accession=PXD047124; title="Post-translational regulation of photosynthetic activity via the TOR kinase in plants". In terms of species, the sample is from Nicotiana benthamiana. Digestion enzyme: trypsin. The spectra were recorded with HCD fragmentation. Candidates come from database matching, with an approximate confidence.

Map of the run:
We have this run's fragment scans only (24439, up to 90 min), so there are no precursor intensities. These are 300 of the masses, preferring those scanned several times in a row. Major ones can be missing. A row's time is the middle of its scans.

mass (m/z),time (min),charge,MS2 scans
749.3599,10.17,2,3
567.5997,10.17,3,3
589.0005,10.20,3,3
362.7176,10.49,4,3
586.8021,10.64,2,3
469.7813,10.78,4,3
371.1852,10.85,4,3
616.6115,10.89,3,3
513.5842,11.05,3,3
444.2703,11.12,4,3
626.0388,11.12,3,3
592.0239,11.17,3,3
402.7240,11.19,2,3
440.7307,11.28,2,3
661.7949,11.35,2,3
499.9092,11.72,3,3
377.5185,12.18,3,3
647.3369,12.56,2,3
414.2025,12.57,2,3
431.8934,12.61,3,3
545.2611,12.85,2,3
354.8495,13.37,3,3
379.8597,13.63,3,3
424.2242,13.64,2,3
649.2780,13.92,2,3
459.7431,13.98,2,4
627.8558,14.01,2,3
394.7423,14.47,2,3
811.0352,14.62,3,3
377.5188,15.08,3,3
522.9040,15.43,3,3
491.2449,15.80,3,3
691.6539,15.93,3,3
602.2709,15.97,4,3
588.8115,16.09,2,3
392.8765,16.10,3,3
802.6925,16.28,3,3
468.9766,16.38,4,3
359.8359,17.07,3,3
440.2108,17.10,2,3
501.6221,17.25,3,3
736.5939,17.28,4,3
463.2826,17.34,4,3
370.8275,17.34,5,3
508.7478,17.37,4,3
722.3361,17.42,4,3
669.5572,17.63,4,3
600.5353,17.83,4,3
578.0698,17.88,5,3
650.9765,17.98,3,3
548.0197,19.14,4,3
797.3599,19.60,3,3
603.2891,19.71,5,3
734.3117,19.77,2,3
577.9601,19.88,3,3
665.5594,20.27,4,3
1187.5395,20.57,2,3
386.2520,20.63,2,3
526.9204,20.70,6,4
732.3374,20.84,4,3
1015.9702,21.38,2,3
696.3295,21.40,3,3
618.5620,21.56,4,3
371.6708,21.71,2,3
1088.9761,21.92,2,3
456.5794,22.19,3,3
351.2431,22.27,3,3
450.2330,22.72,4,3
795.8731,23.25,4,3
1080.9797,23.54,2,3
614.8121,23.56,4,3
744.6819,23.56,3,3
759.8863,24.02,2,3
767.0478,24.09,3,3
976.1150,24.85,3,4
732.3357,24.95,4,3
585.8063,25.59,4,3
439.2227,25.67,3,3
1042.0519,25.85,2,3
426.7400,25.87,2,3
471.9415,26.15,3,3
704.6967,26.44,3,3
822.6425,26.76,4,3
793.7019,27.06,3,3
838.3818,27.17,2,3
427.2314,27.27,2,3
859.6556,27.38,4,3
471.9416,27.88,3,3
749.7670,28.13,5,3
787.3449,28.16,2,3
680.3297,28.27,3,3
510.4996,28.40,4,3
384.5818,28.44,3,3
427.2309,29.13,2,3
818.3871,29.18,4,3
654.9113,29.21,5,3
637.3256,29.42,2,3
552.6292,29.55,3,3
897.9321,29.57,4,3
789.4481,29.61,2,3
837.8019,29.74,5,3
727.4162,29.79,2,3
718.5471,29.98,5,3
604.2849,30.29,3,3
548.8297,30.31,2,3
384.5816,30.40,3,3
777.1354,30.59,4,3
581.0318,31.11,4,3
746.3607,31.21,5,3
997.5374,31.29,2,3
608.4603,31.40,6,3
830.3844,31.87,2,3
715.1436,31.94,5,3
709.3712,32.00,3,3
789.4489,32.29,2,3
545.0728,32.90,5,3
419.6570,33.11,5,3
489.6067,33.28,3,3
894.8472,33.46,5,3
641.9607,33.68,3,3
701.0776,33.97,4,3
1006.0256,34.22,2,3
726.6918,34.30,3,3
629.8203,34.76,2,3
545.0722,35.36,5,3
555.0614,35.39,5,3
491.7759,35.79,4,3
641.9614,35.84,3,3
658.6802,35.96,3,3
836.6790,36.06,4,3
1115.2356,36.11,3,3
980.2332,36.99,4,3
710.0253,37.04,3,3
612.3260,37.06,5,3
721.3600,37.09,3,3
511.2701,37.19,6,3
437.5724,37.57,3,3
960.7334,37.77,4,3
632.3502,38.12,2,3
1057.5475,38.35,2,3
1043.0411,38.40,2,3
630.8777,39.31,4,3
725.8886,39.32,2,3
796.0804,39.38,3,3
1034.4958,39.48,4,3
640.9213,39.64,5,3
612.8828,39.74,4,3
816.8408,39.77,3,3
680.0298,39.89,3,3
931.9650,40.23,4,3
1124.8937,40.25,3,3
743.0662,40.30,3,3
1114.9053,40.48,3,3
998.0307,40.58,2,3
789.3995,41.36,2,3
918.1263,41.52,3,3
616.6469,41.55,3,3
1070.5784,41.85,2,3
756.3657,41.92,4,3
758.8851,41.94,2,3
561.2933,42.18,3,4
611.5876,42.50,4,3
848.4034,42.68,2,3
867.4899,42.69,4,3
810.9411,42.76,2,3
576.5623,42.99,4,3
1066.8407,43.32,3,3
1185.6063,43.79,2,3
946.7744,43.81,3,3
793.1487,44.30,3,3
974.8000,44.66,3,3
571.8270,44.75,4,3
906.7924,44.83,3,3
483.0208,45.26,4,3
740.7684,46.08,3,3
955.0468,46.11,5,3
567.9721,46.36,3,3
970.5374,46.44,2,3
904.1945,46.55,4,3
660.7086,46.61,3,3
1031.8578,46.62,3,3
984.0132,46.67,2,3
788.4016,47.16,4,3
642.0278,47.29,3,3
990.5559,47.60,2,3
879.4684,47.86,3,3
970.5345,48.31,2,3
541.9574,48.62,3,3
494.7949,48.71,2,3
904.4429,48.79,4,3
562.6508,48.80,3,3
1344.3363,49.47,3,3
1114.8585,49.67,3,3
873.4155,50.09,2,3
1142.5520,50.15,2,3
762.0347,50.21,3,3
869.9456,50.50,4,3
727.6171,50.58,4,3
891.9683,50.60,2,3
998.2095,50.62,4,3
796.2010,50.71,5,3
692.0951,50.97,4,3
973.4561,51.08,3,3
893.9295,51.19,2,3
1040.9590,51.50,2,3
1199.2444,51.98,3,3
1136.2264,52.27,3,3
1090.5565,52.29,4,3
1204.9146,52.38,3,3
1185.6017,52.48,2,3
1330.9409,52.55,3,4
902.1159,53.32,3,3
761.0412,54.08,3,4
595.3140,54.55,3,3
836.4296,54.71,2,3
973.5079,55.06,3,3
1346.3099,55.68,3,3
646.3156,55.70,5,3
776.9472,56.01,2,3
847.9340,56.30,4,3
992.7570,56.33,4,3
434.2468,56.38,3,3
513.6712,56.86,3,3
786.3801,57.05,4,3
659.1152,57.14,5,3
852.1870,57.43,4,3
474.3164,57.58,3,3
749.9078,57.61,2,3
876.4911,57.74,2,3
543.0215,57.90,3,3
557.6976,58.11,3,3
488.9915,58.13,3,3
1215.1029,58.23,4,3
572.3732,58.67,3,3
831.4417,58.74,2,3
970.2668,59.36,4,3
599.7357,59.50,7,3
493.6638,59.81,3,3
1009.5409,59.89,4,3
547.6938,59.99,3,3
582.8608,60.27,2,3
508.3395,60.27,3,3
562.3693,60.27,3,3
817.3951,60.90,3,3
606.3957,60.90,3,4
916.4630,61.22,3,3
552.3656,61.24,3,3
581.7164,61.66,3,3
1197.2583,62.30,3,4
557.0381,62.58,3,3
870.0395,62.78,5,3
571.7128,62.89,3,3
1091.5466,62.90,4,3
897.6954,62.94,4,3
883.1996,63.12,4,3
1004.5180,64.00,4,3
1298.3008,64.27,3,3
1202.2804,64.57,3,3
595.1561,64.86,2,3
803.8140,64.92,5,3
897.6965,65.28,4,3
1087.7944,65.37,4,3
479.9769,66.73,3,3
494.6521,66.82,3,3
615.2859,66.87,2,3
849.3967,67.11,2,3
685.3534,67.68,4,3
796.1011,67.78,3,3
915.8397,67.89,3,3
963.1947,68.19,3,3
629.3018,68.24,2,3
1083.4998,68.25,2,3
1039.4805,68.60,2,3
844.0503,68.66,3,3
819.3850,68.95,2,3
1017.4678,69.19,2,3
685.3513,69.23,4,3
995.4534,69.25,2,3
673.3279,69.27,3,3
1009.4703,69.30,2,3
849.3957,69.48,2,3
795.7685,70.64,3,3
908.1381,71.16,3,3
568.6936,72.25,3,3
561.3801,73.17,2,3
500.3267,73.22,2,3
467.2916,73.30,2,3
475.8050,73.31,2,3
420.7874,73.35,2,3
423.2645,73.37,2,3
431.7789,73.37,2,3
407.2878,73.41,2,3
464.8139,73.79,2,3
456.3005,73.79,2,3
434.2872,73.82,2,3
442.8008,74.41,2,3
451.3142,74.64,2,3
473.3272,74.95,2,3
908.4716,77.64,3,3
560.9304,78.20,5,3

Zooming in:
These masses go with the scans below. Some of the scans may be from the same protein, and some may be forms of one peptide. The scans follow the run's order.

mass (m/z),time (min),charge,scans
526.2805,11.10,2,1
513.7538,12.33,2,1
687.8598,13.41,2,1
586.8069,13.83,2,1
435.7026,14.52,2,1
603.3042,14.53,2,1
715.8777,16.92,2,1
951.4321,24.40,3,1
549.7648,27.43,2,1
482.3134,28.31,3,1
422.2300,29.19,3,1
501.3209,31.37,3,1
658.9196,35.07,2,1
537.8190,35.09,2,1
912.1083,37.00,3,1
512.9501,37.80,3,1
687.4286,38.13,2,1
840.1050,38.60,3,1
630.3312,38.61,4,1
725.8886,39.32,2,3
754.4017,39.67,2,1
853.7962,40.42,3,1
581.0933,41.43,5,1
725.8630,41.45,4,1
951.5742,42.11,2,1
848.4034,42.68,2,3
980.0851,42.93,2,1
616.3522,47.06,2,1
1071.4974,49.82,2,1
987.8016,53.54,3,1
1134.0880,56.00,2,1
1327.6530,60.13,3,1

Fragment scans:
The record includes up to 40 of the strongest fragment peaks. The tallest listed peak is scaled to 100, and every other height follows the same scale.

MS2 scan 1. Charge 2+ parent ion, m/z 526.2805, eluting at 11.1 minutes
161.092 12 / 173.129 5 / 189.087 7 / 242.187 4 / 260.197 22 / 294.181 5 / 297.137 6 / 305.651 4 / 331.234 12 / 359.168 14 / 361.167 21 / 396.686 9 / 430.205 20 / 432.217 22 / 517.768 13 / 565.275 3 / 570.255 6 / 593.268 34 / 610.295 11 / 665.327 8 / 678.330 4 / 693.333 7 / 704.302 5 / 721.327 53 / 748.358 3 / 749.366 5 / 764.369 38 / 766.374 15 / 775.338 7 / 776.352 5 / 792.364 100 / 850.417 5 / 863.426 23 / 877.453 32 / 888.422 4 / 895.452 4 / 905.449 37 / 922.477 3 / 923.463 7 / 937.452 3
Proposed peptide: RSDAYQALK [99%]
Assignments: y2-H2O (242.187) | y2 (260.197) | b5++ (297.137) | y3 (331.234) | b3 (359.168) | b6++ (361.167) | b7++ (396.686) | b4 (430.205) | precursor-NH3++ (517.768) | a5 (565.275) | b5 (593.268) | a6 (693.333) | b6-NH3 (704.302) | b6 (721.327) | a7 (764.369) | b7-NH3 (775.338) | b7 (792.364) | a8 (877.453) | b8-NH3 (888.422) | y8 (895.452) | b8 (905.449)

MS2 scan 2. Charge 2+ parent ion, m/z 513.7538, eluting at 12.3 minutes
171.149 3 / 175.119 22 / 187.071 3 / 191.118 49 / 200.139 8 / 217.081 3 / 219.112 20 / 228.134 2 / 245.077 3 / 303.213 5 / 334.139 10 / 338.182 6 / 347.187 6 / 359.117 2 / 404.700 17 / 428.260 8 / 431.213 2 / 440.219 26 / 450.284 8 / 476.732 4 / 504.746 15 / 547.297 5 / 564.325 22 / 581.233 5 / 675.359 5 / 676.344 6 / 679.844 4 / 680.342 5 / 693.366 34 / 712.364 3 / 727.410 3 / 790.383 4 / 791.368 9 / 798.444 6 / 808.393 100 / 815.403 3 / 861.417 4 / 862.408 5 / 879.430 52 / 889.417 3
Proposed peptide: FADENFKR [99%]
Assignments: y1 (175.119) | internal AD (187.071) | a2 (191.118) | internal DE-CO (217.081) | b2 (219.112) | internal DE (245.077) | y2 (303.213) | b3 (334.139) | y5-H2O++ (338.182) | y5++ (347.187) | internal DEN (359.117) | y6++ (404.700) | y7-H2O++ (431.213) | y7++ (440.219) | y3 (450.284) | precursor-H2O++ (504.746) | y4-NH3 (547.297) | y4 (564.325) | y5-H2O (675.359) | y5-NH3 (676.344) | y5 (693.366) | y6-H2O (790.383) | y6-NH3 (791.368) | y6 (808.393) | y7-H2O (861.417) | y7-NH3 (862.408) | y7 (879.430)

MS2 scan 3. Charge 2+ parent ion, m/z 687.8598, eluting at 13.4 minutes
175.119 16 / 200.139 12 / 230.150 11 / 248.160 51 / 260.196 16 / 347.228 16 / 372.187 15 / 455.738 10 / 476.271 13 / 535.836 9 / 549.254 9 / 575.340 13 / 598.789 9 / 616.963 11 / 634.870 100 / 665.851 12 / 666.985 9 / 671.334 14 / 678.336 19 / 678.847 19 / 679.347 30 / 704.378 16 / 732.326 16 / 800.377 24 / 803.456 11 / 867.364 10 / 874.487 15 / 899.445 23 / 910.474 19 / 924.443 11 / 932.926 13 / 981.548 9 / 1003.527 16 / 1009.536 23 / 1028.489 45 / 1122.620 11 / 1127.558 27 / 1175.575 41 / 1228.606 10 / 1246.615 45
Proposed peptide: KAGDEAVEVEVTK [99%]
Assignments: b2 (200.139) | y2-H2O (230.150) | y2 (248.160) | y3 (347.228) | b4 (372.187) | y4 (476.271) | y5 (575.340) | b7 (671.334) | precursor-H2O++ (678.847) | precursor-NH3++ (679.347) | y6 (704.378) | b8 (800.377) | y7 (803.456) | y8 (874.487) | b9 (899.445) | y9 (1003.527) | b10 (1028.489) | b11 (1127.558) | y11 (1175.575) | b12 (1228.606) | y12 (1246.615)

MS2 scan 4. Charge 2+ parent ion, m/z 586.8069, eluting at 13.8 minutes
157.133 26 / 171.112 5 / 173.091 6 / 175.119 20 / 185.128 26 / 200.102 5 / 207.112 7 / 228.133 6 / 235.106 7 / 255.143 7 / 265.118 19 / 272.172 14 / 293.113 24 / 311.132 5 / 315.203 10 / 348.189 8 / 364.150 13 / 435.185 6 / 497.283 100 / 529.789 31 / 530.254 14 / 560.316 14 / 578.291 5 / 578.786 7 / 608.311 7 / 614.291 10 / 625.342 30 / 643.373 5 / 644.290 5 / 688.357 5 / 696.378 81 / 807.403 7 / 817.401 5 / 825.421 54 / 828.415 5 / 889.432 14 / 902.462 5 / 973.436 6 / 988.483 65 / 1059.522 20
Proposed peptide: LAYEAQPQPR [75%]; else none of these [25%]
Assignments: a2 (157.133) | y1 (175.119) | b2 (185.128) | internal AQ (200.102) | internal AY-CO (207.112) | internal AY (235.106) | y2-NH3 (255.143) | internal YE-CO (265.118) | y2 (272.172) | internal YE (293.113) | b3 (348.189) | internal AYE (364.150) | internal AYEA (435.185) | y4 (497.283) | precursor-NH3++ (578.291) | y5-NH3 (608.311) | y5 (625.342) | y6 (696.378) | y7-H2O (807.403) | y7 (825.421) | y8 (988.483) | y9 (1059.522)

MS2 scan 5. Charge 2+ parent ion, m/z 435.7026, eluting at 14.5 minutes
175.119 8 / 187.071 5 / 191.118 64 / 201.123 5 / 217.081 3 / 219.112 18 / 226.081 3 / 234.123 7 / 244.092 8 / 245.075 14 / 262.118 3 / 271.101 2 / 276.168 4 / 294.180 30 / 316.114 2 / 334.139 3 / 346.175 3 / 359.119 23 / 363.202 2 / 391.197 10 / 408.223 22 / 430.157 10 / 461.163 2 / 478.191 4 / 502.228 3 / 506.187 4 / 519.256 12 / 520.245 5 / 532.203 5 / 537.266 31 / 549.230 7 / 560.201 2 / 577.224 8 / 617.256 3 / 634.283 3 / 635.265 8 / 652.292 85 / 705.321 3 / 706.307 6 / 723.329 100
Relative to scan 2, this peptide measures about 156.10 Da lighter. The peaks in common include scan 2's b2 and b3. Moved by the same mass: scan 2's y3 to 294.180 (y2 here), y4 to 408.223 (y3 here), y5 to 537.266 (y4 here), y6 to 652.292 (y5 here), y7 to 723.329 (y6 here).
Proposed peptide: FADENFK [99%]
Assignments: internal AD (187.071) | a2 (191.118) | internal DE-CO (217.081) | b2 (219.112) | internal EN-H2O (226.081) | internal NF-CO (234.123) | internal EN (244.092) | internal DE (245.075) | internal NF (262.118) | y2-H2O (276.168) | y2 (294.180) | internal ADE (316.114) | b3 (334.139) | internal DEN (359.119) | y3-NH3 (391.197) | y3 (408.223) | internal ADEN (430.157) | internal DENF (506.187) | y4-H2O (519.256) | y4 (537.266) | a5 (549.230) | b5-NH3 (560.201) | b5 (577.224) | y5-H2O (634.283) | y5-NH3 (635.265) | y5 (652.292) | y6-H2O (705.321) | y6-NH3 (706.307) | y6 (723.329)

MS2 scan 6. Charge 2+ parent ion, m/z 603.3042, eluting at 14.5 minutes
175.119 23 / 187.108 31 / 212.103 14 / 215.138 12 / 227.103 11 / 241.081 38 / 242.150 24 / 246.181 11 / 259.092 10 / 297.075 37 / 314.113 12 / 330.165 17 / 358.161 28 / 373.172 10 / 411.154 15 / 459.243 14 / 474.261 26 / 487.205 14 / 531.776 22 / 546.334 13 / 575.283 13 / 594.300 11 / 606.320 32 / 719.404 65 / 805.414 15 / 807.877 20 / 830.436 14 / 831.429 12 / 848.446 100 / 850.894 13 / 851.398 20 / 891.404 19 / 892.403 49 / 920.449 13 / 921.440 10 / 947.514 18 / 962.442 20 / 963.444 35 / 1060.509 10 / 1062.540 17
Proposed peptide: [Acetyl]-TDVELSRSEK [99%]
Assignments: b2-H2O (241.081) | b2 (259.092) | a3 (330.165) | b3 (358.161) | y8++ (474.261) | b4 (487.205) | y9++ (531.776) | precursor-H2O++ (594.300) | y5 (606.320) | y6 (719.404) | y7-H2O (830.436) | y7 (848.446) | y8 (947.514) | y9 (1062.540)

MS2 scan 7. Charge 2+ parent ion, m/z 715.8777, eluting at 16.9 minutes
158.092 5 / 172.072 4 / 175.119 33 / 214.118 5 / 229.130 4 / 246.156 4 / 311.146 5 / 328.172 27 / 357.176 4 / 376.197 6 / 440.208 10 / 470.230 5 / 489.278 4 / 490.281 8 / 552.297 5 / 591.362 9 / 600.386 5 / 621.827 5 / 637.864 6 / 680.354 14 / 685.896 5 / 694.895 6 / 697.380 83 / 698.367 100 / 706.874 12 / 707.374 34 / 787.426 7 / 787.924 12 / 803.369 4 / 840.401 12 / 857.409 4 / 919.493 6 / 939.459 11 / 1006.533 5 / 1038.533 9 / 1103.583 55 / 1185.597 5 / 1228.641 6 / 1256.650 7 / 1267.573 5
Proposed peptide: NGRPSGAAEVVFAR [99%]
Assignments: y1-NH3 (158.092) | b2 (172.072) | y1 (175.119) | y2-NH3 (229.130) | y2 (246.156) | b3-NH3 (311.146) | b3 (328.172) | y3-NH3 (376.197) | b10++ (470.230) | y11++ (552.297) | y5 (591.362) | y12-NH3++ (621.827) | precursor-H2O++ (706.874) | precursor-NH3++ (707.374) | b9 (840.401) | y9 (919.493) | b10 (939.459) | y10 (1006.533) | b11 (1038.533) | y11 (1103.583) | b12 (1185.597) | a13 (1228.641) | b13 (1256.650)

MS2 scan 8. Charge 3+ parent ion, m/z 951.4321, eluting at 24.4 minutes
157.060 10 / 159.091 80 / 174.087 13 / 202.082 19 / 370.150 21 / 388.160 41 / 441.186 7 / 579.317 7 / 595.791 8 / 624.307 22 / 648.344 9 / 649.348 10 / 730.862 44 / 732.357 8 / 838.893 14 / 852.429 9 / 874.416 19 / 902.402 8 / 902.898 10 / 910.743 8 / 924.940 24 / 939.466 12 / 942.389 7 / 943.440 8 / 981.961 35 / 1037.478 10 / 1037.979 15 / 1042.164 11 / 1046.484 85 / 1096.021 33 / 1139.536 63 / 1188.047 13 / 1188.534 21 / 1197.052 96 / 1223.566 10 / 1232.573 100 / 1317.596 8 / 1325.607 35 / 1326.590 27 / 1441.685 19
Proposed peptide: NSWADSVENTATDNVGPSGGSGASASTRR picked at isotope +1 [90%]
Assignments: immonium W (159.091) | a2 (174.087) | b2 (202.082) | b3-H2O (370.150) | b3 (388.160) | b4-H2O (441.186) | y13++ (595.791) | y14++ (624.307) | y16++ (730.862) | y18++ (838.893) | y19++ (874.416) | y20++ (924.940) | y21++ (981.961) | y22-H2O++ (1037.478) | y22-NH3++ (1037.979) | y22++ (1046.484) | y23++ (1096.021) | y24++ (1139.536) | y25-H2O++ (1188.047) | y25-NH3++ (1188.534) | y25++ (1197.052) | y26-H2O++ (1223.566) | y26++ (1232.573) | y27++ (1325.607)

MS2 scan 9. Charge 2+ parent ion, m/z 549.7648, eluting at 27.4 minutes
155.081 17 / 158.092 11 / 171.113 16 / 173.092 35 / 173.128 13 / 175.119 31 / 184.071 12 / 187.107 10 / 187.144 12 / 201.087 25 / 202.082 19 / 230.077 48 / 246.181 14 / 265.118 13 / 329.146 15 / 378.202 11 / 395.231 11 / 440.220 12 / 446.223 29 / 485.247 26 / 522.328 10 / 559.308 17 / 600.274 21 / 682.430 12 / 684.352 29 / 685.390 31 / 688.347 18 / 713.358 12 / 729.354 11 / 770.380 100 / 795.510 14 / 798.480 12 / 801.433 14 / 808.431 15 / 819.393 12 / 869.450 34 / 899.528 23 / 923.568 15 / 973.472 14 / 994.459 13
Proposed peptide: NDVGLDFYR [99%]
Assignments: y1-NH3 (158.092) | y1 (175.119) | a2 (202.082) | b2 (230.077) | b3 (329.146) | y3 (485.247) | y4 (600.274) | y5 (713.358) | y6 (770.380) | y7 (869.450)

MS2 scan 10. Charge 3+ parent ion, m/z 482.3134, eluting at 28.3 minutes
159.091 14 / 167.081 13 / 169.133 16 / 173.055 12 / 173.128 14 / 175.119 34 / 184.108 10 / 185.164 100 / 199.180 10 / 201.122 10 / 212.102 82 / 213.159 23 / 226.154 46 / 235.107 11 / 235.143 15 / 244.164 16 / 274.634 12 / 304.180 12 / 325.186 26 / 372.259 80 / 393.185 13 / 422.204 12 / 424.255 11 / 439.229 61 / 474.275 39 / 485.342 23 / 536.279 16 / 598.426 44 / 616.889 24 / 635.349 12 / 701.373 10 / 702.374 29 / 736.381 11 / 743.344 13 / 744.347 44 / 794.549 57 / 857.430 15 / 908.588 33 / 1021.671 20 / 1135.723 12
Proposed peptide: VLPNINPVLLPKK [98%]
Assignments: internal PN-CO (184.108) | a2 (185.164) | internal PN (212.102) | b2 (213.159) | internal PK (226.154) | internal LPN (325.186) | y3 (372.259) | b4 (424.255) | internal PNIN (439.229) | y4 (485.342) | internal PNINP (536.279) | y5 (598.426) | y11++ (616.889) | internal PNINPV (635.349) | y7 (794.549) | y8 (908.588) | y9 (1021.671) | y10 (1135.723)

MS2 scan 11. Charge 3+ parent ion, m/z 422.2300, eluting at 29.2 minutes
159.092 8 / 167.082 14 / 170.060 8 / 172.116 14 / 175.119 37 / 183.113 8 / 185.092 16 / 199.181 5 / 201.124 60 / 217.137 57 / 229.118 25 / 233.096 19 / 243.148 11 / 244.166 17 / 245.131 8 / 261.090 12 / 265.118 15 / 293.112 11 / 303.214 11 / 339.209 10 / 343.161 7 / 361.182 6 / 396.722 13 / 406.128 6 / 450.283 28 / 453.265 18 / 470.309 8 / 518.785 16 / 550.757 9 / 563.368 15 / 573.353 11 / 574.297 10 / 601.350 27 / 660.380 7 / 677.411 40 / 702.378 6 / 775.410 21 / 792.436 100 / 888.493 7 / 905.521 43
Proposed peptide: VEMIDNLFKR [99%]
Assignments: y1 (175.119) | a2 (201.124) | internal MI-CO (217.137) | b2 (229.118) | internal EM-CO (233.096) | internal MI (245.131) | internal EM (261.090) | y2 (303.214) | y5++ (339.209) | internal IDN (343.161) | y6++ (396.722) | y3 (450.283) | y7++ (453.265) | y8++ (518.785) | y4 (563.368) | y9-H2O++ (574.297) | y5-NH3 (660.380) | y5 (677.411) | y6-NH3 (775.410) | y6 (792.436) | y7-NH3 (888.493) | y7 (905.521)

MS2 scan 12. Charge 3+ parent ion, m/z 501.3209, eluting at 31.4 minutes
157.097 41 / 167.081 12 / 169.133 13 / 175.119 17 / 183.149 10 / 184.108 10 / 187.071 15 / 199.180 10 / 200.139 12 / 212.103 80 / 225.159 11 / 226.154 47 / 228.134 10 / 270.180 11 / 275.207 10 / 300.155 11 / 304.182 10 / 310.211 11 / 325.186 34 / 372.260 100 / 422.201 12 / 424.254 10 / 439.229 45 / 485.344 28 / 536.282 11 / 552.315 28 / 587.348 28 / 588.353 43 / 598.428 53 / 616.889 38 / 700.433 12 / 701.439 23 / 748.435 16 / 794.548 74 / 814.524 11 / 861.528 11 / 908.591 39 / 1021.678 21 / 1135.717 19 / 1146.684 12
Compared with scan 10, the neutral mass is about 57.02 Da heavier. Shared peaks include that scan's y3, y4, y5, y7, y8, y9, y10 and y11++. Shifted by that mass: that scan's b2 to 270.180 (b3 here).
Proposed peptide: GVLPNINPVLLPKK [99%]
Assignments: b2 (157.097) | internal PN-CO (184.108) | internal NI-CO (200.139) | internal PN (212.103) | internal PK (226.154) | internal NI (228.134) | b3 (270.180) | y2 (275.207) | internal VLP (310.211) | internal LPN (325.186) | y3 (372.260) | internal VLPN (424.254) | internal PNIN (439.229) | y4 (485.344) | internal PNINP (536.282) | y5 (598.428) | y11++ (616.889) | y7 (794.548) | y8 (908.591) | y9 (1021.678) | y10 (1135.717)

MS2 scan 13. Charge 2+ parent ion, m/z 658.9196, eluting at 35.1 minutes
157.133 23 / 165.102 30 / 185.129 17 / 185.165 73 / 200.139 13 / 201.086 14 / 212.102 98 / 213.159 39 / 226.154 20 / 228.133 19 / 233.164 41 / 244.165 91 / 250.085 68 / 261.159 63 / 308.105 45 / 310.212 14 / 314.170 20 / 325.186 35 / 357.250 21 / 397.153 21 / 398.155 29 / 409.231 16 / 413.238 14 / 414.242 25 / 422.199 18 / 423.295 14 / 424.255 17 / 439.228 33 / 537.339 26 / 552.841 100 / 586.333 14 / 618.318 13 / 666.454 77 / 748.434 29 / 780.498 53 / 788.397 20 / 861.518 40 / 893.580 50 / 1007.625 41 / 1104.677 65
Compared with scan 10, the neutral mass is about 128.09 Da lighter. Shared peaks include that scan's b2 and b4. Moved by the same mass: scan 10's y3 to 244.165 (y2 here), y4 to 357.250 (y3 here), y7 to 666.454 (y6 here), y8 to 780.498 (y7 here), y9 to 893.580 (y8 here).
Proposed peptide: VLPNINPVLLPK [99%]
Assignments: a2 (185.165) | internal NI-CO (200.139) | internal PN (212.102) | b2 (213.159) | y2-H2O (226.154) | internal NI (228.133) | y2 (244.165) | b3 (310.212) | internal LPN (325.186) | y3 (357.250) | internal PVLL (423.295) | b4 (424.255) | internal PNIN (439.228) | b5 (537.339) | y10++ (552.841) | y6 (666.454) | b7 (748.434) | y7 (780.498) | y8 (893.580) | y9 (1007.625) | y10 (1104.677)

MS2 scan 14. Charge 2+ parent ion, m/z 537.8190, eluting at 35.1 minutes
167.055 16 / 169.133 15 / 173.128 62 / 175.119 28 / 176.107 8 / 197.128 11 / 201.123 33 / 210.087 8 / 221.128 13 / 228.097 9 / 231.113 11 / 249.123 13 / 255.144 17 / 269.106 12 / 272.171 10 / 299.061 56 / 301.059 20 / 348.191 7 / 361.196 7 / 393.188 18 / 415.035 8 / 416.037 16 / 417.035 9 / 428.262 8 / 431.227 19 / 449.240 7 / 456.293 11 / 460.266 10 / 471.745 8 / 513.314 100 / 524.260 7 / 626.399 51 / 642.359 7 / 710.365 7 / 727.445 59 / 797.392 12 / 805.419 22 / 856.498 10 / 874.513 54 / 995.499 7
Proposed peptide: SLFTIGALPR [99%]
Assignments: a2 (173.128) | y1 (175.119) | b2 (201.123) | internal FT-CO (221.128) | internal FT-H2O (231.113) | internal FT (249.123) | y2-NH3 (255.144) | y2 (272.171) | b3 (348.191) | b4-H2O (431.227) | b4 (449.240) | y4 (456.293) | y5 (513.314) | y6 (626.399) | y7 (727.445) | y8-H2O (856.498) | y8 (874.513)

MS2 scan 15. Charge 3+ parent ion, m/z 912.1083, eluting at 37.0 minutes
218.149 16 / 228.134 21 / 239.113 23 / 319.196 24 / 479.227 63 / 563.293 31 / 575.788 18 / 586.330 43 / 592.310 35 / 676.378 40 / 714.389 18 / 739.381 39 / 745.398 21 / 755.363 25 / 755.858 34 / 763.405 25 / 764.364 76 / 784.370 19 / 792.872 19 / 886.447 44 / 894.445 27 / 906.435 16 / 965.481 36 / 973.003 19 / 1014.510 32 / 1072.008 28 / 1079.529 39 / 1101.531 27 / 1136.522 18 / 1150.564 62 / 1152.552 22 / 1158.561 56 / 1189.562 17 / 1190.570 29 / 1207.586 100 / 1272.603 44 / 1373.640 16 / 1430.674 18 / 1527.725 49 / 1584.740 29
Proposed peptide: HTGPGILSMANAGPGTNGSQFFIC[Carbamidomethyl]TAK [99%]
Assignments: y2 (218.149) | b2 (239.113) | y3 (319.196) | y4 (479.227) | b6 (563.293) | b12++ (575.788) | y5 (592.310) | b7 (676.378) | y6 (739.381) | b8-H2O (745.398) | y14-H2O++ (755.363) | y14-NH3++ (755.858) | b8 (763.405) | y14++ (764.364) | y15-NH3++ (784.370) | y15++ (792.872) | y7 (886.447) | b9 (894.445) | precursor-NH3+++ (906.435) | b10 (965.481) | y8 (1014.510) | b22++ (1072.008) | b11 (1079.529) | y9 (1101.531) | b12 (1150.564) | y10 (1158.561) | b13-H2O (1189.562) | b13-NH3 (1190.570) | b13 (1207.586) | y11 (1272.603) | y12 (1373.640) | y13 (1430.674) | y14 (1527.725) | y15 (1584.740)

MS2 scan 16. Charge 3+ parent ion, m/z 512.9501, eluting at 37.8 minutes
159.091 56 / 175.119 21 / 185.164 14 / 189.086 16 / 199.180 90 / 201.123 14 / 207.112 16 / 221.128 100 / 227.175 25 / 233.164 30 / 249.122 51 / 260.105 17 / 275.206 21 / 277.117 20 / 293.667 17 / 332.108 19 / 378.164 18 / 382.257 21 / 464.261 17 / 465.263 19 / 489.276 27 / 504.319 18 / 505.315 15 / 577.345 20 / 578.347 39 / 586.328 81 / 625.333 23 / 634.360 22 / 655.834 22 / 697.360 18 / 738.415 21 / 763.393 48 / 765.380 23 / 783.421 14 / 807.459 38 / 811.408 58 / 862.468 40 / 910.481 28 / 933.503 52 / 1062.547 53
Proposed peptide: LLTFEAVEEMVKK [99%]
Assignments: a2 (199.180) | b2 (227.175) | y2 (275.206) | internal TFE (378.164) | y4 (505.315) | y5 (634.360) | y11++ (655.834) | y6 (763.393) | y7 (862.468) | y8 (933.503) | y9 (1062.547)

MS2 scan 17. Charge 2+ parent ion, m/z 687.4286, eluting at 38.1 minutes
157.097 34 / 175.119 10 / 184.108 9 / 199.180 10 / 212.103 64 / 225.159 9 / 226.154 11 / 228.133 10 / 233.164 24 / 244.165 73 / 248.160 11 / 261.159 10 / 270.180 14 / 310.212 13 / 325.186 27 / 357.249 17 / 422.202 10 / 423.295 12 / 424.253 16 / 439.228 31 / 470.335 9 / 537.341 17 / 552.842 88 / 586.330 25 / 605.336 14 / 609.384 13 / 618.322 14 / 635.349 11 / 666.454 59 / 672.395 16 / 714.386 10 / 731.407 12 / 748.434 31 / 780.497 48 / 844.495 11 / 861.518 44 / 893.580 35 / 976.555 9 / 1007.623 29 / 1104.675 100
Compared with scan 13, the neutral mass is about 57.02 Da heavier. The peaks in common include that scan's y2, y3, y6, y7, y8, y9, y10 and y10++. Moved by the same mass: scan 13's b2 to 270.180 (b3 here).
Proposed peptide: GVLPNINPVLLPK [99%]
Assignments: b2 (157.097) | internal PN-CO (184.108) | internal PN (212.103) | y2-H2O (226.154) | internal NI (228.133) | y2 (244.165) | b3 (270.180) | internal VLP (310.212) | internal LPN (325.186) | y3 (357.249) | internal PVLL (423.295) | internal VLPN (424.253) | internal PNIN (439.228) | y4 (470.335) | y10++ (552.842) | y11++ (609.384) | internal PNINPV (635.349) | y6 (666.454) | y7 (780.497) | y8 (893.580) | y9 (1007.623) | y10 (1104.675)

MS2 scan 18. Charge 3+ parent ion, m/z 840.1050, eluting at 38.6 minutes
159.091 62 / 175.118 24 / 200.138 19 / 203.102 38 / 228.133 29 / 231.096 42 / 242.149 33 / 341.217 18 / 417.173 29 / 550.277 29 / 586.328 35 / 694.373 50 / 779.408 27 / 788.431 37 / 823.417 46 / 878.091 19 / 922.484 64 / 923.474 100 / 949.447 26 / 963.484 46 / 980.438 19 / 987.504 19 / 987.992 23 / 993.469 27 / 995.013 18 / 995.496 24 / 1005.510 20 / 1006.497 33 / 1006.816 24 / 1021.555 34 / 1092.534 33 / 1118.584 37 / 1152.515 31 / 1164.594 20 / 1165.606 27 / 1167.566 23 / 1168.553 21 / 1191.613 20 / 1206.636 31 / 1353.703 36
Proposed peptide: TEWLDGKHVVFGQVVEGYDVIK [90%]
Assignments: immonium W (159.091) | a2 (203.102) | b2 (231.096) | b3 (417.173) | y6 (694.373) | y7 (823.417) | y8 (922.484) | b8-H2O (949.447) | y18++ (995.013) | y9 (1021.555) | b10 (1165.606) | y11 (1206.636) | y12 (1353.703)

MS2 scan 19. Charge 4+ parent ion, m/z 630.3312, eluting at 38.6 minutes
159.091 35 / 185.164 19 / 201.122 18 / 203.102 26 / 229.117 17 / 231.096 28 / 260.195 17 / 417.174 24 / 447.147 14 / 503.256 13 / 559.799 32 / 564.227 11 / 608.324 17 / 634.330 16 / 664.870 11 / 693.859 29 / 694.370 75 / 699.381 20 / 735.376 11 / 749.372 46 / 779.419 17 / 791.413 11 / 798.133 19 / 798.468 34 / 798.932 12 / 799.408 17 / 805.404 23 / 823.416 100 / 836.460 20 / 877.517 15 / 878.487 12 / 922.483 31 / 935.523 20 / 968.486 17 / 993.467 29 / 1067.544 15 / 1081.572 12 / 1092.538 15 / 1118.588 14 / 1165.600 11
Same neutral mass as scan 18, at another charge and at about the same time. Shared peaks include scan 18's b2, b3, b10, y6, y7 and y8.
Proposed peptide: TEWLDGKHVVFGQVVEGYDVIK [90%]
Assignments: immonium W (159.091) | internal LD-CO (201.122) | a2 (203.102) | internal LD (229.117) | b2 (231.096) | y2 (260.195) | b3 (417.174) | y6 (694.370) | b13++ (749.372) | y7-H2O (805.404) | y7 (823.416) | y8 (922.483) | b10 (1165.600)

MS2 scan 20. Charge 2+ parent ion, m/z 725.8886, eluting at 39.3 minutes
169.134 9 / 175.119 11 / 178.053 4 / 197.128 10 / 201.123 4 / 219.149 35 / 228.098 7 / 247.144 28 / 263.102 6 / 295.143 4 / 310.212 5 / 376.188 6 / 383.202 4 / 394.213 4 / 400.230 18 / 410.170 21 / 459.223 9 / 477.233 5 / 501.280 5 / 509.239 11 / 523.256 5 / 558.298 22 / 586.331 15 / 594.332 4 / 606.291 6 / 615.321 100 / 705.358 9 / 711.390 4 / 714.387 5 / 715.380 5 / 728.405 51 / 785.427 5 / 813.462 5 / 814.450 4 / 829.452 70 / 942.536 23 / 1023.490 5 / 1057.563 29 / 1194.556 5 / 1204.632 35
Proposed peptide: VFFDLTIGGTPAGR [99%]
Assignments: y1 (175.119) | a2 (219.149) | b2 (247.144) | internal FD (263.102) | internal FF (295.143) | internal FDL (376.188) | y4-NH3 (383.202) | b3 (394.213) | y4 (400.230) | internal FFD (410.170) | internal FDLT (477.233) | y5 (501.280) | b4 (509.239) | internal FFDL (523.256) | y6 (558.298) | y7 (615.321) | b6-H2O (705.358) | y8 (728.405) | y9 (829.452) | y10 (942.536) | y11 (1057.563) | y12 (1204.632)

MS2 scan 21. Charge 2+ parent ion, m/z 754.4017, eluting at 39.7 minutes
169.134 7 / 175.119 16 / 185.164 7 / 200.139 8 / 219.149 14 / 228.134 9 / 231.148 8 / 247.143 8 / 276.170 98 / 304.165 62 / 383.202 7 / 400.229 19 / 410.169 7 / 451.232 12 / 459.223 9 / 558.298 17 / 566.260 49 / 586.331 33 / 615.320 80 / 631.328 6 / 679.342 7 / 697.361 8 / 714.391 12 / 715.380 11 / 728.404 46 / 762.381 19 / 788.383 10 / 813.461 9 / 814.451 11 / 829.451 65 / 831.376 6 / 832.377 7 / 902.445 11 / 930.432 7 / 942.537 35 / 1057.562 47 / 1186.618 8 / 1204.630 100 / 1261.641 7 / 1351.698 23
Compared with scan 20, the neutral mass is about 57.03 Da heavier. Recurring here: scan 20's y4, y6, y7, y8, y9, y10, y11 and y12. Moved by the same mass: that scan's b2 to 304.165, b3 to 451.232, b4 to 566.260.
Proposed peptide: [Carbamidomethyl]-VFFDLTIGGTPAGR [70%]; else none of these [30%]
Assignments: y1 (175.119) | internal IGG (228.134) | a2 (276.170) | b2 (304.165) | y4-NH3 (383.202) | y4 (400.229) | internal FFD (410.169) | b3 (451.232) | y6 (558.298) | b4 (566.260) | y7 (615.320) | b5 (679.342) | y8 (728.404) | b6-H2O (762.381) | y9 (829.451) | y10 (942.537) | y11 (1057.562) | y12-H2O (1186.618) | y12 (1204.630) | y13 (1351.698)

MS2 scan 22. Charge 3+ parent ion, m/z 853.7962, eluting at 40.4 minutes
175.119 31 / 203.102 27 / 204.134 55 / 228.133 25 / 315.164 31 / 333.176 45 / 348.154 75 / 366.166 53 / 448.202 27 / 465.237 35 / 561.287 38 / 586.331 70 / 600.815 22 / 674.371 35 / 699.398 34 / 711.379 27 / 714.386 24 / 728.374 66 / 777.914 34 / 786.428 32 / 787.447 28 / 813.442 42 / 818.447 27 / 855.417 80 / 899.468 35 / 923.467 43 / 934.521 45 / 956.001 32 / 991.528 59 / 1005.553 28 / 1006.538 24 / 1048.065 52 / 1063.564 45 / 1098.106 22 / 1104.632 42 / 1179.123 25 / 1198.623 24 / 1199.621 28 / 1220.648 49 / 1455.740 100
Proposed peptide: TTYVLALKDVPGTHEFLLLDEGK [99%]
Assignments: b2 (203.102) | y2 (204.134) | y3-H2O (315.164) | y3 (333.176) | b3-H2O (348.154) | b3 (366.166) | y4 (448.202) | b4 (465.237) | y5 (561.287) | y10++ (600.815) | y6 (674.371) | y13++ (728.374) | y14++ (777.914) | y21+++ (786.428) | y7 (787.447) | b15++ (813.442) | y16++ (899.468) | y8 (934.521) | y17++ (956.001) | y18++ (991.528) | b9 (1005.553) | y19++ (1048.065) | y9 (1063.564) | b10 (1104.632) | y21++ (1179.123) | b22-NH3++ (1198.623) | y22-H2O++ (1220.648) | y13 (1455.740)

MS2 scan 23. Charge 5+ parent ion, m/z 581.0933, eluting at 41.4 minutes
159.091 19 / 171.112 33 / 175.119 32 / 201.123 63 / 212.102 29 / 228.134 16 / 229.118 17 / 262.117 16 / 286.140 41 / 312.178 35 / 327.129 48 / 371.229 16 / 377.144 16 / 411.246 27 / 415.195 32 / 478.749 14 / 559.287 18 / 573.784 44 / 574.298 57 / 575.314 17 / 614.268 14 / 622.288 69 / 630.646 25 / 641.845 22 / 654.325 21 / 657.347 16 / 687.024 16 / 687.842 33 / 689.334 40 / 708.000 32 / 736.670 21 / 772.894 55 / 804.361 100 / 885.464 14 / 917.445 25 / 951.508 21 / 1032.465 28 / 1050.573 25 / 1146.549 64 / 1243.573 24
Proposed peptide: GLDIPHVSHVINFDLPNDIDDYVHR picked at isotope +1 [99%]
Assignments: b2 (171.112) | y1 (175.119) | internal LD-CO (201.123) | internal PN (212.102) | internal IN (228.134) | internal LD (229.118) | internal NF (262.117) | b3 (286.140) | y2 (312.178) | internal PND (327.129) | internal NFD (377.144) | y3 (411.246) | y10+++ (415.195) | b9++ (478.749) | y10++ (622.288) | b12++ (641.845) | internal PHVSHV (657.347) | y5 (689.334) | b14++ (772.894) | y6 (804.361) | y7 (917.445) | y8 (1032.465) | y10 (1243.573)

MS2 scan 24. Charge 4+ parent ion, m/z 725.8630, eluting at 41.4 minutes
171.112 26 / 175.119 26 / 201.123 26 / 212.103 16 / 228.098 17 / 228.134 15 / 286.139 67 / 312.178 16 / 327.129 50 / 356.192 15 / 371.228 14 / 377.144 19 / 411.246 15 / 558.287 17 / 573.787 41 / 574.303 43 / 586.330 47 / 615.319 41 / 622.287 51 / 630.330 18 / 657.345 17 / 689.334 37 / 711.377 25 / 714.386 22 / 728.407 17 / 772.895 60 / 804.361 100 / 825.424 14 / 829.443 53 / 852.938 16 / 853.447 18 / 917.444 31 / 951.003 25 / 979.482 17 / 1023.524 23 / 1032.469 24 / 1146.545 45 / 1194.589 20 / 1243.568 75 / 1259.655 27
Proposed peptide: GLDIPHVSHVINFDLPNDIDDYVHR [99%]
Assignments: b2 (171.112) | y1 (175.119) | internal PN (212.103) | internal IN (228.134) | b3 (286.139) | y2 (312.178) | internal PND (327.129) | internal NFD (377.144) | y3 (411.246) | y4 (574.303) | b6-H2O (615.319) | y10++ (622.287) | internal PHVSHV (657.345) | y5 (689.334) | b7-H2O (714.386) | b14++ (772.895) | y6 (804.361) | b15++ (829.443) | y7 (917.444) | y8 (1032.469) | y10 (1243.568)

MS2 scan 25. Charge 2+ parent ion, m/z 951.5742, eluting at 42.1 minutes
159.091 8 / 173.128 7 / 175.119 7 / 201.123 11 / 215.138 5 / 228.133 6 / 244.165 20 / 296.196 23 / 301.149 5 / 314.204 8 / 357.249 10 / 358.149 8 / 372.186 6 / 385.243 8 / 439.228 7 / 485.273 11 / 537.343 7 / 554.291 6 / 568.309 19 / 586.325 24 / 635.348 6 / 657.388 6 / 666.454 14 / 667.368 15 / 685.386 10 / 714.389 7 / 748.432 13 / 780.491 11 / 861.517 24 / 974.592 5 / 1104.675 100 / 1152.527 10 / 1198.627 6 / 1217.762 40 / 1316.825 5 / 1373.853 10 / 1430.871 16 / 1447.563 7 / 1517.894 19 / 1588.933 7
Against scan 17, this peptide measures about 528.29 Da heavier. Recurring here: that scan's y2, y3, y6, y7 and y10. Shifted by that mass: that scan's b2 to 685.386 (b8 here).
Proposed peptide: VTIASGGVLPNINPVLLPK [99%]
Assignments: a2 (173.128) | b2 (201.123) | internal TI (215.138) | internal NI (228.133) | y2 (244.165) | b3-H2O (296.196) | internal SGGV (301.149) | b3 (314.204) | y3 (357.249) | b4 (385.243) | internal PNIN (439.228) | b7-H2O (568.309) | b7 (586.325) | internal PNINPV (635.348) | a8 (657.388) | y6 (666.454) | b8-H2O (667.368) | b8 (685.386) | y7 (780.491) | y10 (1104.675) | y11 (1217.762) | y12 (1316.825) | y13 (1373.853) | y14 (1430.871) | y15 (1517.894) | y16 (1588.933)

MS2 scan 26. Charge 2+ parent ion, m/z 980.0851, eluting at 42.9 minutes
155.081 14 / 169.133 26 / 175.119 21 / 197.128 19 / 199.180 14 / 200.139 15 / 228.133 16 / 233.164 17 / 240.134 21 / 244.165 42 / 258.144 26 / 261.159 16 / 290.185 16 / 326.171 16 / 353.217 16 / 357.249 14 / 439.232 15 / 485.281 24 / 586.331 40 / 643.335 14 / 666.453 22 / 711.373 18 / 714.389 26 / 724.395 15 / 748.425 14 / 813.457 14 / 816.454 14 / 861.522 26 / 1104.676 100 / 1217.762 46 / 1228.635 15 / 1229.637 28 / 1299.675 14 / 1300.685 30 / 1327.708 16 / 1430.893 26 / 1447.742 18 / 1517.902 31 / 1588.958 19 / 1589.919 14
Relative to scan 25, this peptide measures about 57.02 Da heavier. Recurring here: that scan's y2, y3, y6, y10, y11, y15 and y16. Shifted by that mass: scan 25's b2 to 258.144 (b3 here), b7 to 643.335 (b8 here).
Proposed peptide: GVTIASGGVLPNINPVLLPK [99%]
Assignments: internal PV-CO (169.133) | internal PV (197.128) | internal NI-CO (200.139) | internal NI (228.133) | b3-H2O (240.134) | y2 (244.165) | b3 (258.144) | b4-H2O (353.217) | y3 (357.249) | internal PNIN (439.232) | b8 (643.335) | y6 (666.453) | b9-H2O (724.395) | y10 (1104.676) | y11 (1217.762) | y15 (1517.902) | y16 (1588.958)

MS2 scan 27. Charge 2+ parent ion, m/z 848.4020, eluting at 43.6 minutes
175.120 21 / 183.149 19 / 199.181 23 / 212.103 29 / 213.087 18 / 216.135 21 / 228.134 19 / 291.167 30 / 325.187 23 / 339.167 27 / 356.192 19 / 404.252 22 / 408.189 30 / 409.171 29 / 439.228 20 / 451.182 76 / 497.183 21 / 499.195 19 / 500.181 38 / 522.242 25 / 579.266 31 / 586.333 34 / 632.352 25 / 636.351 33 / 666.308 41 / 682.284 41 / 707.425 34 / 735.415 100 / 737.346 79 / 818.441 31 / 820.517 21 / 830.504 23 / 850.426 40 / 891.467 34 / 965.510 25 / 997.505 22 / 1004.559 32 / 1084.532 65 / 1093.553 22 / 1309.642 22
Proposed peptide: M[Oxidation]RPSDGAFTGDLSIGR [15%]; else EGAESEQFW[Oxidation]ELLGGK [10%]; else none of these [75%]
Different peptides fit this precursor.
Assignments, assuming the first: y1 (175.120) | y8 (818.441) | y9 (965.510) | y11 (1093.553)

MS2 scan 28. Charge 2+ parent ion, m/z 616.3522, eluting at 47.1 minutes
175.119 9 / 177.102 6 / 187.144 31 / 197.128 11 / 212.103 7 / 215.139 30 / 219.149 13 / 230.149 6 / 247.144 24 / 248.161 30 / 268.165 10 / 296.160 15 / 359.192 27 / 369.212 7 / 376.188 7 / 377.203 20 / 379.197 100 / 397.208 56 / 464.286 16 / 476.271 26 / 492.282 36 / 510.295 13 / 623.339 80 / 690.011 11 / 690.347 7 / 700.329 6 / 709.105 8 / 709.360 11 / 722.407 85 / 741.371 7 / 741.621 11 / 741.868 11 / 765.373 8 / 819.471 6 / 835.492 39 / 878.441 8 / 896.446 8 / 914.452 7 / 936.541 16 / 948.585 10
Proposed peptide: [Gln->pyro-Glu]-QALTLVFVETK [99%]
Assignments: internal LT-CO (187.144) | internal LT-H2O (197.128) | internal LT (215.139) | internal VF-CO (219.149) | y2-H2O (230.149) | internal VF (247.144) | y2 (248.161) | a3 (268.165) | b3 (296.160) | y3-H2O (359.192) | a4 (369.212) | internal FVE (376.188) | y3 (377.203) | b4-H2O (379.197) | b4 (397.208) | y4 (476.271) | b5-H2O (492.282) | b5 (510.295) | y5 (623.339) | y6 (722.407) | y7 (835.492) | y8 (936.541)

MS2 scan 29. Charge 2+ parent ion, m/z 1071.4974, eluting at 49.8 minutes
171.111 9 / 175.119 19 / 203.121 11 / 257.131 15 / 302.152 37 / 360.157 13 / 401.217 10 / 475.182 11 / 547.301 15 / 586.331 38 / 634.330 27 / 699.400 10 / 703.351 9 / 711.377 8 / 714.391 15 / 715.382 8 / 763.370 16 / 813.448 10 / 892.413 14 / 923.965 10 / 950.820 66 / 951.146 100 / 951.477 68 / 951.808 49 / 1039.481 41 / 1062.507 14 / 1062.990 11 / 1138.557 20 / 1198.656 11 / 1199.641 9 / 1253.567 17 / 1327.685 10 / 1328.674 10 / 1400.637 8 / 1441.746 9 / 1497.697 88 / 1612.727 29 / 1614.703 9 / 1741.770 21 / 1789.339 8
Proposed peptide: GIMVEDPFDVFEESPQFR [99%]
Assignments: b2 (171.111) | y1 (175.119) | b3 (302.152) | internal MVE (360.157) | b4 (401.217) | internal MVED (475.182) | y4 (547.301) | y5 (634.330) | y6 (763.370) | y7 (892.413) | y8 (1039.481) | precursor-H2O++ (1062.507) | precursor-NH3++ (1062.990) | y9 (1138.557) | y10 (1253.567) | y11 (1400.637) | y12 (1497.697) | y13 (1612.727) | y14 (1741.770)

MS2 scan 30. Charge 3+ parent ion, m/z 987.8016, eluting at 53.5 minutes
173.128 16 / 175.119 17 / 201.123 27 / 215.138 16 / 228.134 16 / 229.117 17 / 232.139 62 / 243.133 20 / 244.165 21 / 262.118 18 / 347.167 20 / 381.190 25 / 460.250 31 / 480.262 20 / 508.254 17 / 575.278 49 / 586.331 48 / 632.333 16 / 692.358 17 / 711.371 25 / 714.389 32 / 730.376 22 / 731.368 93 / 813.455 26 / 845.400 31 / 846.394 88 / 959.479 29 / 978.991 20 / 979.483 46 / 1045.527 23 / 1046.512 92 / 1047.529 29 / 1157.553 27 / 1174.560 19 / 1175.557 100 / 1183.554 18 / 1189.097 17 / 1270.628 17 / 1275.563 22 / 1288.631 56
Proposed peptide: GFGFVTYSSAEEVNNAIESLDGVDLN[Deamidated]GR [99%]
Assignments: internal VT-CO (173.128) | y1 (175.119) | internal VT (201.123) | internal IE-CO (215.138) | internal EV (229.117) | y2 (232.139) | internal IE (243.133) | b3 (262.118) | y3 (347.167) | y4 (460.250) | a5 (480.262) | b5 (508.254) | y5 (575.278) | y7 (731.368) | y8 (846.394) | y9 (959.479) | y10 (1046.512) | y11 (1175.557) | y12-H2O (1270.628) | y12 (1288.631)

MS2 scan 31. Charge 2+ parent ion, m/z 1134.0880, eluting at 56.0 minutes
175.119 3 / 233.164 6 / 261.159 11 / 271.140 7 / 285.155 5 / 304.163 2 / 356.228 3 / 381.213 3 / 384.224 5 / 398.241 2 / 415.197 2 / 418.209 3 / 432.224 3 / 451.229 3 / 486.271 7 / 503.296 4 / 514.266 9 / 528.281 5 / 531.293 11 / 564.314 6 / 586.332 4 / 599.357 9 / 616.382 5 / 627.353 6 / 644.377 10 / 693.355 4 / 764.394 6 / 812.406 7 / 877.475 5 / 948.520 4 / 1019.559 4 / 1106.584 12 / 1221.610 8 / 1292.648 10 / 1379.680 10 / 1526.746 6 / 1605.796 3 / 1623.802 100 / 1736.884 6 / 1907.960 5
Proposed peptide: IFVGNLPFSADSAALAELFER [99%]
Assignments: y1 (175.119) | a2 (233.164) | b2 (261.159) | internal VGN (271.140) | internal GNL (285.155) | y2 (304.163) | internal VGNL (384.224) | internal FVGN (418.209) | y3 (451.229) | a5 (503.296) | b5-NH3 (514.266) | b5 (531.293) | y4 (564.314) | a6 (616.382) | b6-NH3 (627.353) | b6 (644.377) | y5 (693.355) | y6 (764.394) | y15++ (812.406) | y7 (877.475) | y8 (948.520) | y9 (1019.559) | y10 (1106.584) | y11 (1221.610) | y12 (1292.648) | y13 (1379.680) | y14 (1526.746) | y15-H2O (1605.796) | y15 (1623.802) | y16 (1736.884) | y18 (1907.960)

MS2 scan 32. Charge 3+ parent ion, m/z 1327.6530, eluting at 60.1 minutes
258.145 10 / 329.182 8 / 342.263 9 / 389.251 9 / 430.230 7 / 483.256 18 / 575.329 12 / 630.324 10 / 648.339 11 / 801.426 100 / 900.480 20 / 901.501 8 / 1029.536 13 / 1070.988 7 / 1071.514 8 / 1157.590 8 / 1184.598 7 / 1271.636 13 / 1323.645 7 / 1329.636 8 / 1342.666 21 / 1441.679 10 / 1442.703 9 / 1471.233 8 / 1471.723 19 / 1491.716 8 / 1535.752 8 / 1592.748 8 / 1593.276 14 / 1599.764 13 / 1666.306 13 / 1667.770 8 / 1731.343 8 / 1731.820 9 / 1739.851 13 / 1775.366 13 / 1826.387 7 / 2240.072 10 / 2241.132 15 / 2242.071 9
Proposed peptide: SGLATAFFNEGNLSMAKPLADLMQEANQEVPEWLTR picked at isotope +2 [99%]
Assignments: b3 (258.145) | b4 (329.182) | y3 (389.251) | b5 (430.230) | b6-H2O (483.256) | y4 (575.329) | b7-H2O (630.324) | b7 (648.339) | y6 (801.426) | y7 (900.480) | y8 (1029.536) | y9 (1157.590) | y20++ (1184.598) | y10 (1271.636) | y11 (1342.666) | y25++ (1442.703) | y26++ (1471.233) | y12 (1471.723) | y27++ (1535.752) | y13 (1599.764) | y29++ (1666.306) | y30-NH3++ (1731.343) | b17 (1739.851) | y31++ (1775.366) | y19 (2240.072)

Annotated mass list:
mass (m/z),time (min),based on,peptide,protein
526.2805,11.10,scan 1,RSDAYQALK,THO complex subunit 4D-like (A0A1U7XNZ1)
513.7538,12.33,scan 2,FADENFKR,Peptidyl-prolyl cis-trans isomerase (A0A1U7XG51)
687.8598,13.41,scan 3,KAGDEAVEVEVTK,H/ACA ribonucleoprotein complex subunit 4-like (A0A1S4C2X0)
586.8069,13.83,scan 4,LAYEAQPQPR (uncertain),-
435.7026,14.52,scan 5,FADENFK,Peptidyl-prolyl cis-trans isomerase (A0A1U7XG51)
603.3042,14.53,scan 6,[Acetyl]-TDVELSRSEK,H/ACA ribonucleoprotein complex subunit 4-like (A0A1S4C2X0)
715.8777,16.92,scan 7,NGRPSGAAEVVFAR,THO complex subunit 4D-like (A0A1U7XNZ1)
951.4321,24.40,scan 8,NSWADSVENTATDNVGPSGGSGASASTRR picked at isotope +1,RNA helicase (A0A1U7W4Y3)
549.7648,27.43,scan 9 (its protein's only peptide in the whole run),NDVGLDFYR,DEAD-box ATP-dependent RNA helicase 42 isoform X1 (A0A1U7VIP1) (rests on one peptide)
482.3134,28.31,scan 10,VLPNINPVLLPKK,Histone H2A (A0A1U7WVK3)
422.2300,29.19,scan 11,VEMIDNLFKR,AGO4-2 (Q2LFC1)
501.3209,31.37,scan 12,GVLPNINPVLLPKK,Histone H2A (A0A1U7WVK3)
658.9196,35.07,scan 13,VLPNINPVLLPK,Histone H2A (A0A1U7WVK3)
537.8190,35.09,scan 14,SLFTIGALPR,AGO4-2 (Q2LFC1)
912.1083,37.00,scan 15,HTGPGILSMANAGPGTNGSQFFIC[Carbamidomethyl]TAK,Peptidyl-prolyl cis-trans isomerase (A0A1U7XG51)
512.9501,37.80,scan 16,LLTFEAVEEMVKK,Chorismate mutase (A0A1S3ZNK5)
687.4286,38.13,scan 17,GVLPNINPVLLPK,Histone H2A (A0A1U7WVK3)
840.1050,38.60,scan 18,TEWLDGKHVVFGQVVEGYDVIK,Peptidyl-prolyl cis-trans isomerase (A0A1U7XG51)
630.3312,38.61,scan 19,TEWLDGKHVVFGQVVEGYDVIK,Peptidyl-prolyl cis-trans isomerase (A0A1U7XG51)
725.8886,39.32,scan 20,VFFDLTIGGTPAGR,Peptidyl-prolyl cis-trans isomerase (A0A1U7XG51)
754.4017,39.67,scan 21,[Carbamidomethyl]-VFFDLTIGGTPAGR (uncertain),"Peptidyl-prolyl cis-trans isomerase (A0A1U7XG51), if the peptide is right"
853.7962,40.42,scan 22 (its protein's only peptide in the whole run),TTYVLALKDVPGTHEFLLLDEGK,"Sedoheptulose-1,7-bisphosphatase, chloroplastic (A0A1U7WHF7) (rests on one peptide)"
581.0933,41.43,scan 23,GLDIPHVSHVINFDLPNDIDDYVHR picked at isotope +1,RNA helicase (A0A1U7W4Y3)
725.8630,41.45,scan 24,GLDIPHVSHVINFDLPNDIDDYVHR,RNA helicase (A0A1U7W4Y3)
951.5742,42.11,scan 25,VTIASGGVLPNINPVLLPK,Histone H2A (A0A1U7WVK3)
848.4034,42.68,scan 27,M[Oxidation]RPSDGAFTGDLSIGR (only a guess),-
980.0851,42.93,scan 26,GVTIASGGVLPNINPVLLPK,Histone H2A (A0A1U7WVK3)
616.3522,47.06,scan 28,[Gln->pyro-Glu]-QALTLVFVETK,RNA helicase (A0A1U7W4Y3)
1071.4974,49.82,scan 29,GIMVEDPFDVFEESPQFR,AGO4-2 (Q2LFC1)
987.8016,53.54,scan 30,GFGFVTYSSAEEVNNAIESLDGVDLN[Deamidated]GR,"29 kDa ribonucleoprotein A, chloroplastic (Q08935)"
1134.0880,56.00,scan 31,IFVGNLPFSADSAALAELFER,"29 kDa ribonucleoprotein A, chloroplastic (Q08935)"
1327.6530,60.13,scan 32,SGLATAFFNEGNLSMAKPLADLMQEANQEVPEWLTR picked at isotope +2,RNA helicase (A0A1U7W4Y3)

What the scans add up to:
- Scans 1 and 7: 2 peptides of THO complex subunit 4D-like (LOC104238622, A0A1U7XNZ1, Nicotiana sylvestris). These scans cover residues 133-155 of its 275 residues.
- Scans 2, 5, 15, 18, 19 and 20: 5 peptides of Peptidyl-prolyl cis-trans isomerase (LOC104236415, A0A1U7XG51, Nicotiana sylvestris). These scans cover residues 6-19, 90-97 and 99-147 of its 172 residues. Scan 21 may belong here too.
- Scans 3 and 6: 2 peptides of H/ACA ribonucleoprotein complex subunit 4-like (LOC107814582, A0A1S4C2X0, Nicotiana tabacum). These scans cover residues 2-11 and 500-512 of its 601 residues.
- Scans 8, 23, 24, 28 and 32: 4 peptides of RNA helicase (LOC104220496, A0A1U7W4Y3, Nicotiana sylvestris). These scans cover residues 3-31, 412-422, 475-499 and 509-544 of its 610 residues.
- Scans 10, 12, 13, 17, 25 and 26: 6 peptides of Histone H2A (LOC104227668, A0A1U7WVK3, Nicotiana sylvestris). These scans cover residues 108-128 of its 148 residues.
- Scans 11, 14 and 29: 3 peptides of AGO4-2 (Q2LFC1, Nicotiana benthamiana). These scans cover residues 121-130, 516-533 and 680-689 of its 905 residues.
- Scans 30 and 31: 2 peptides of 29 kDa ribonucleoprotein A, chloroplastic (Q08935, Nicotiana sylvestris). These scans cover residues 89-109 and 230-257 of its 273 residues.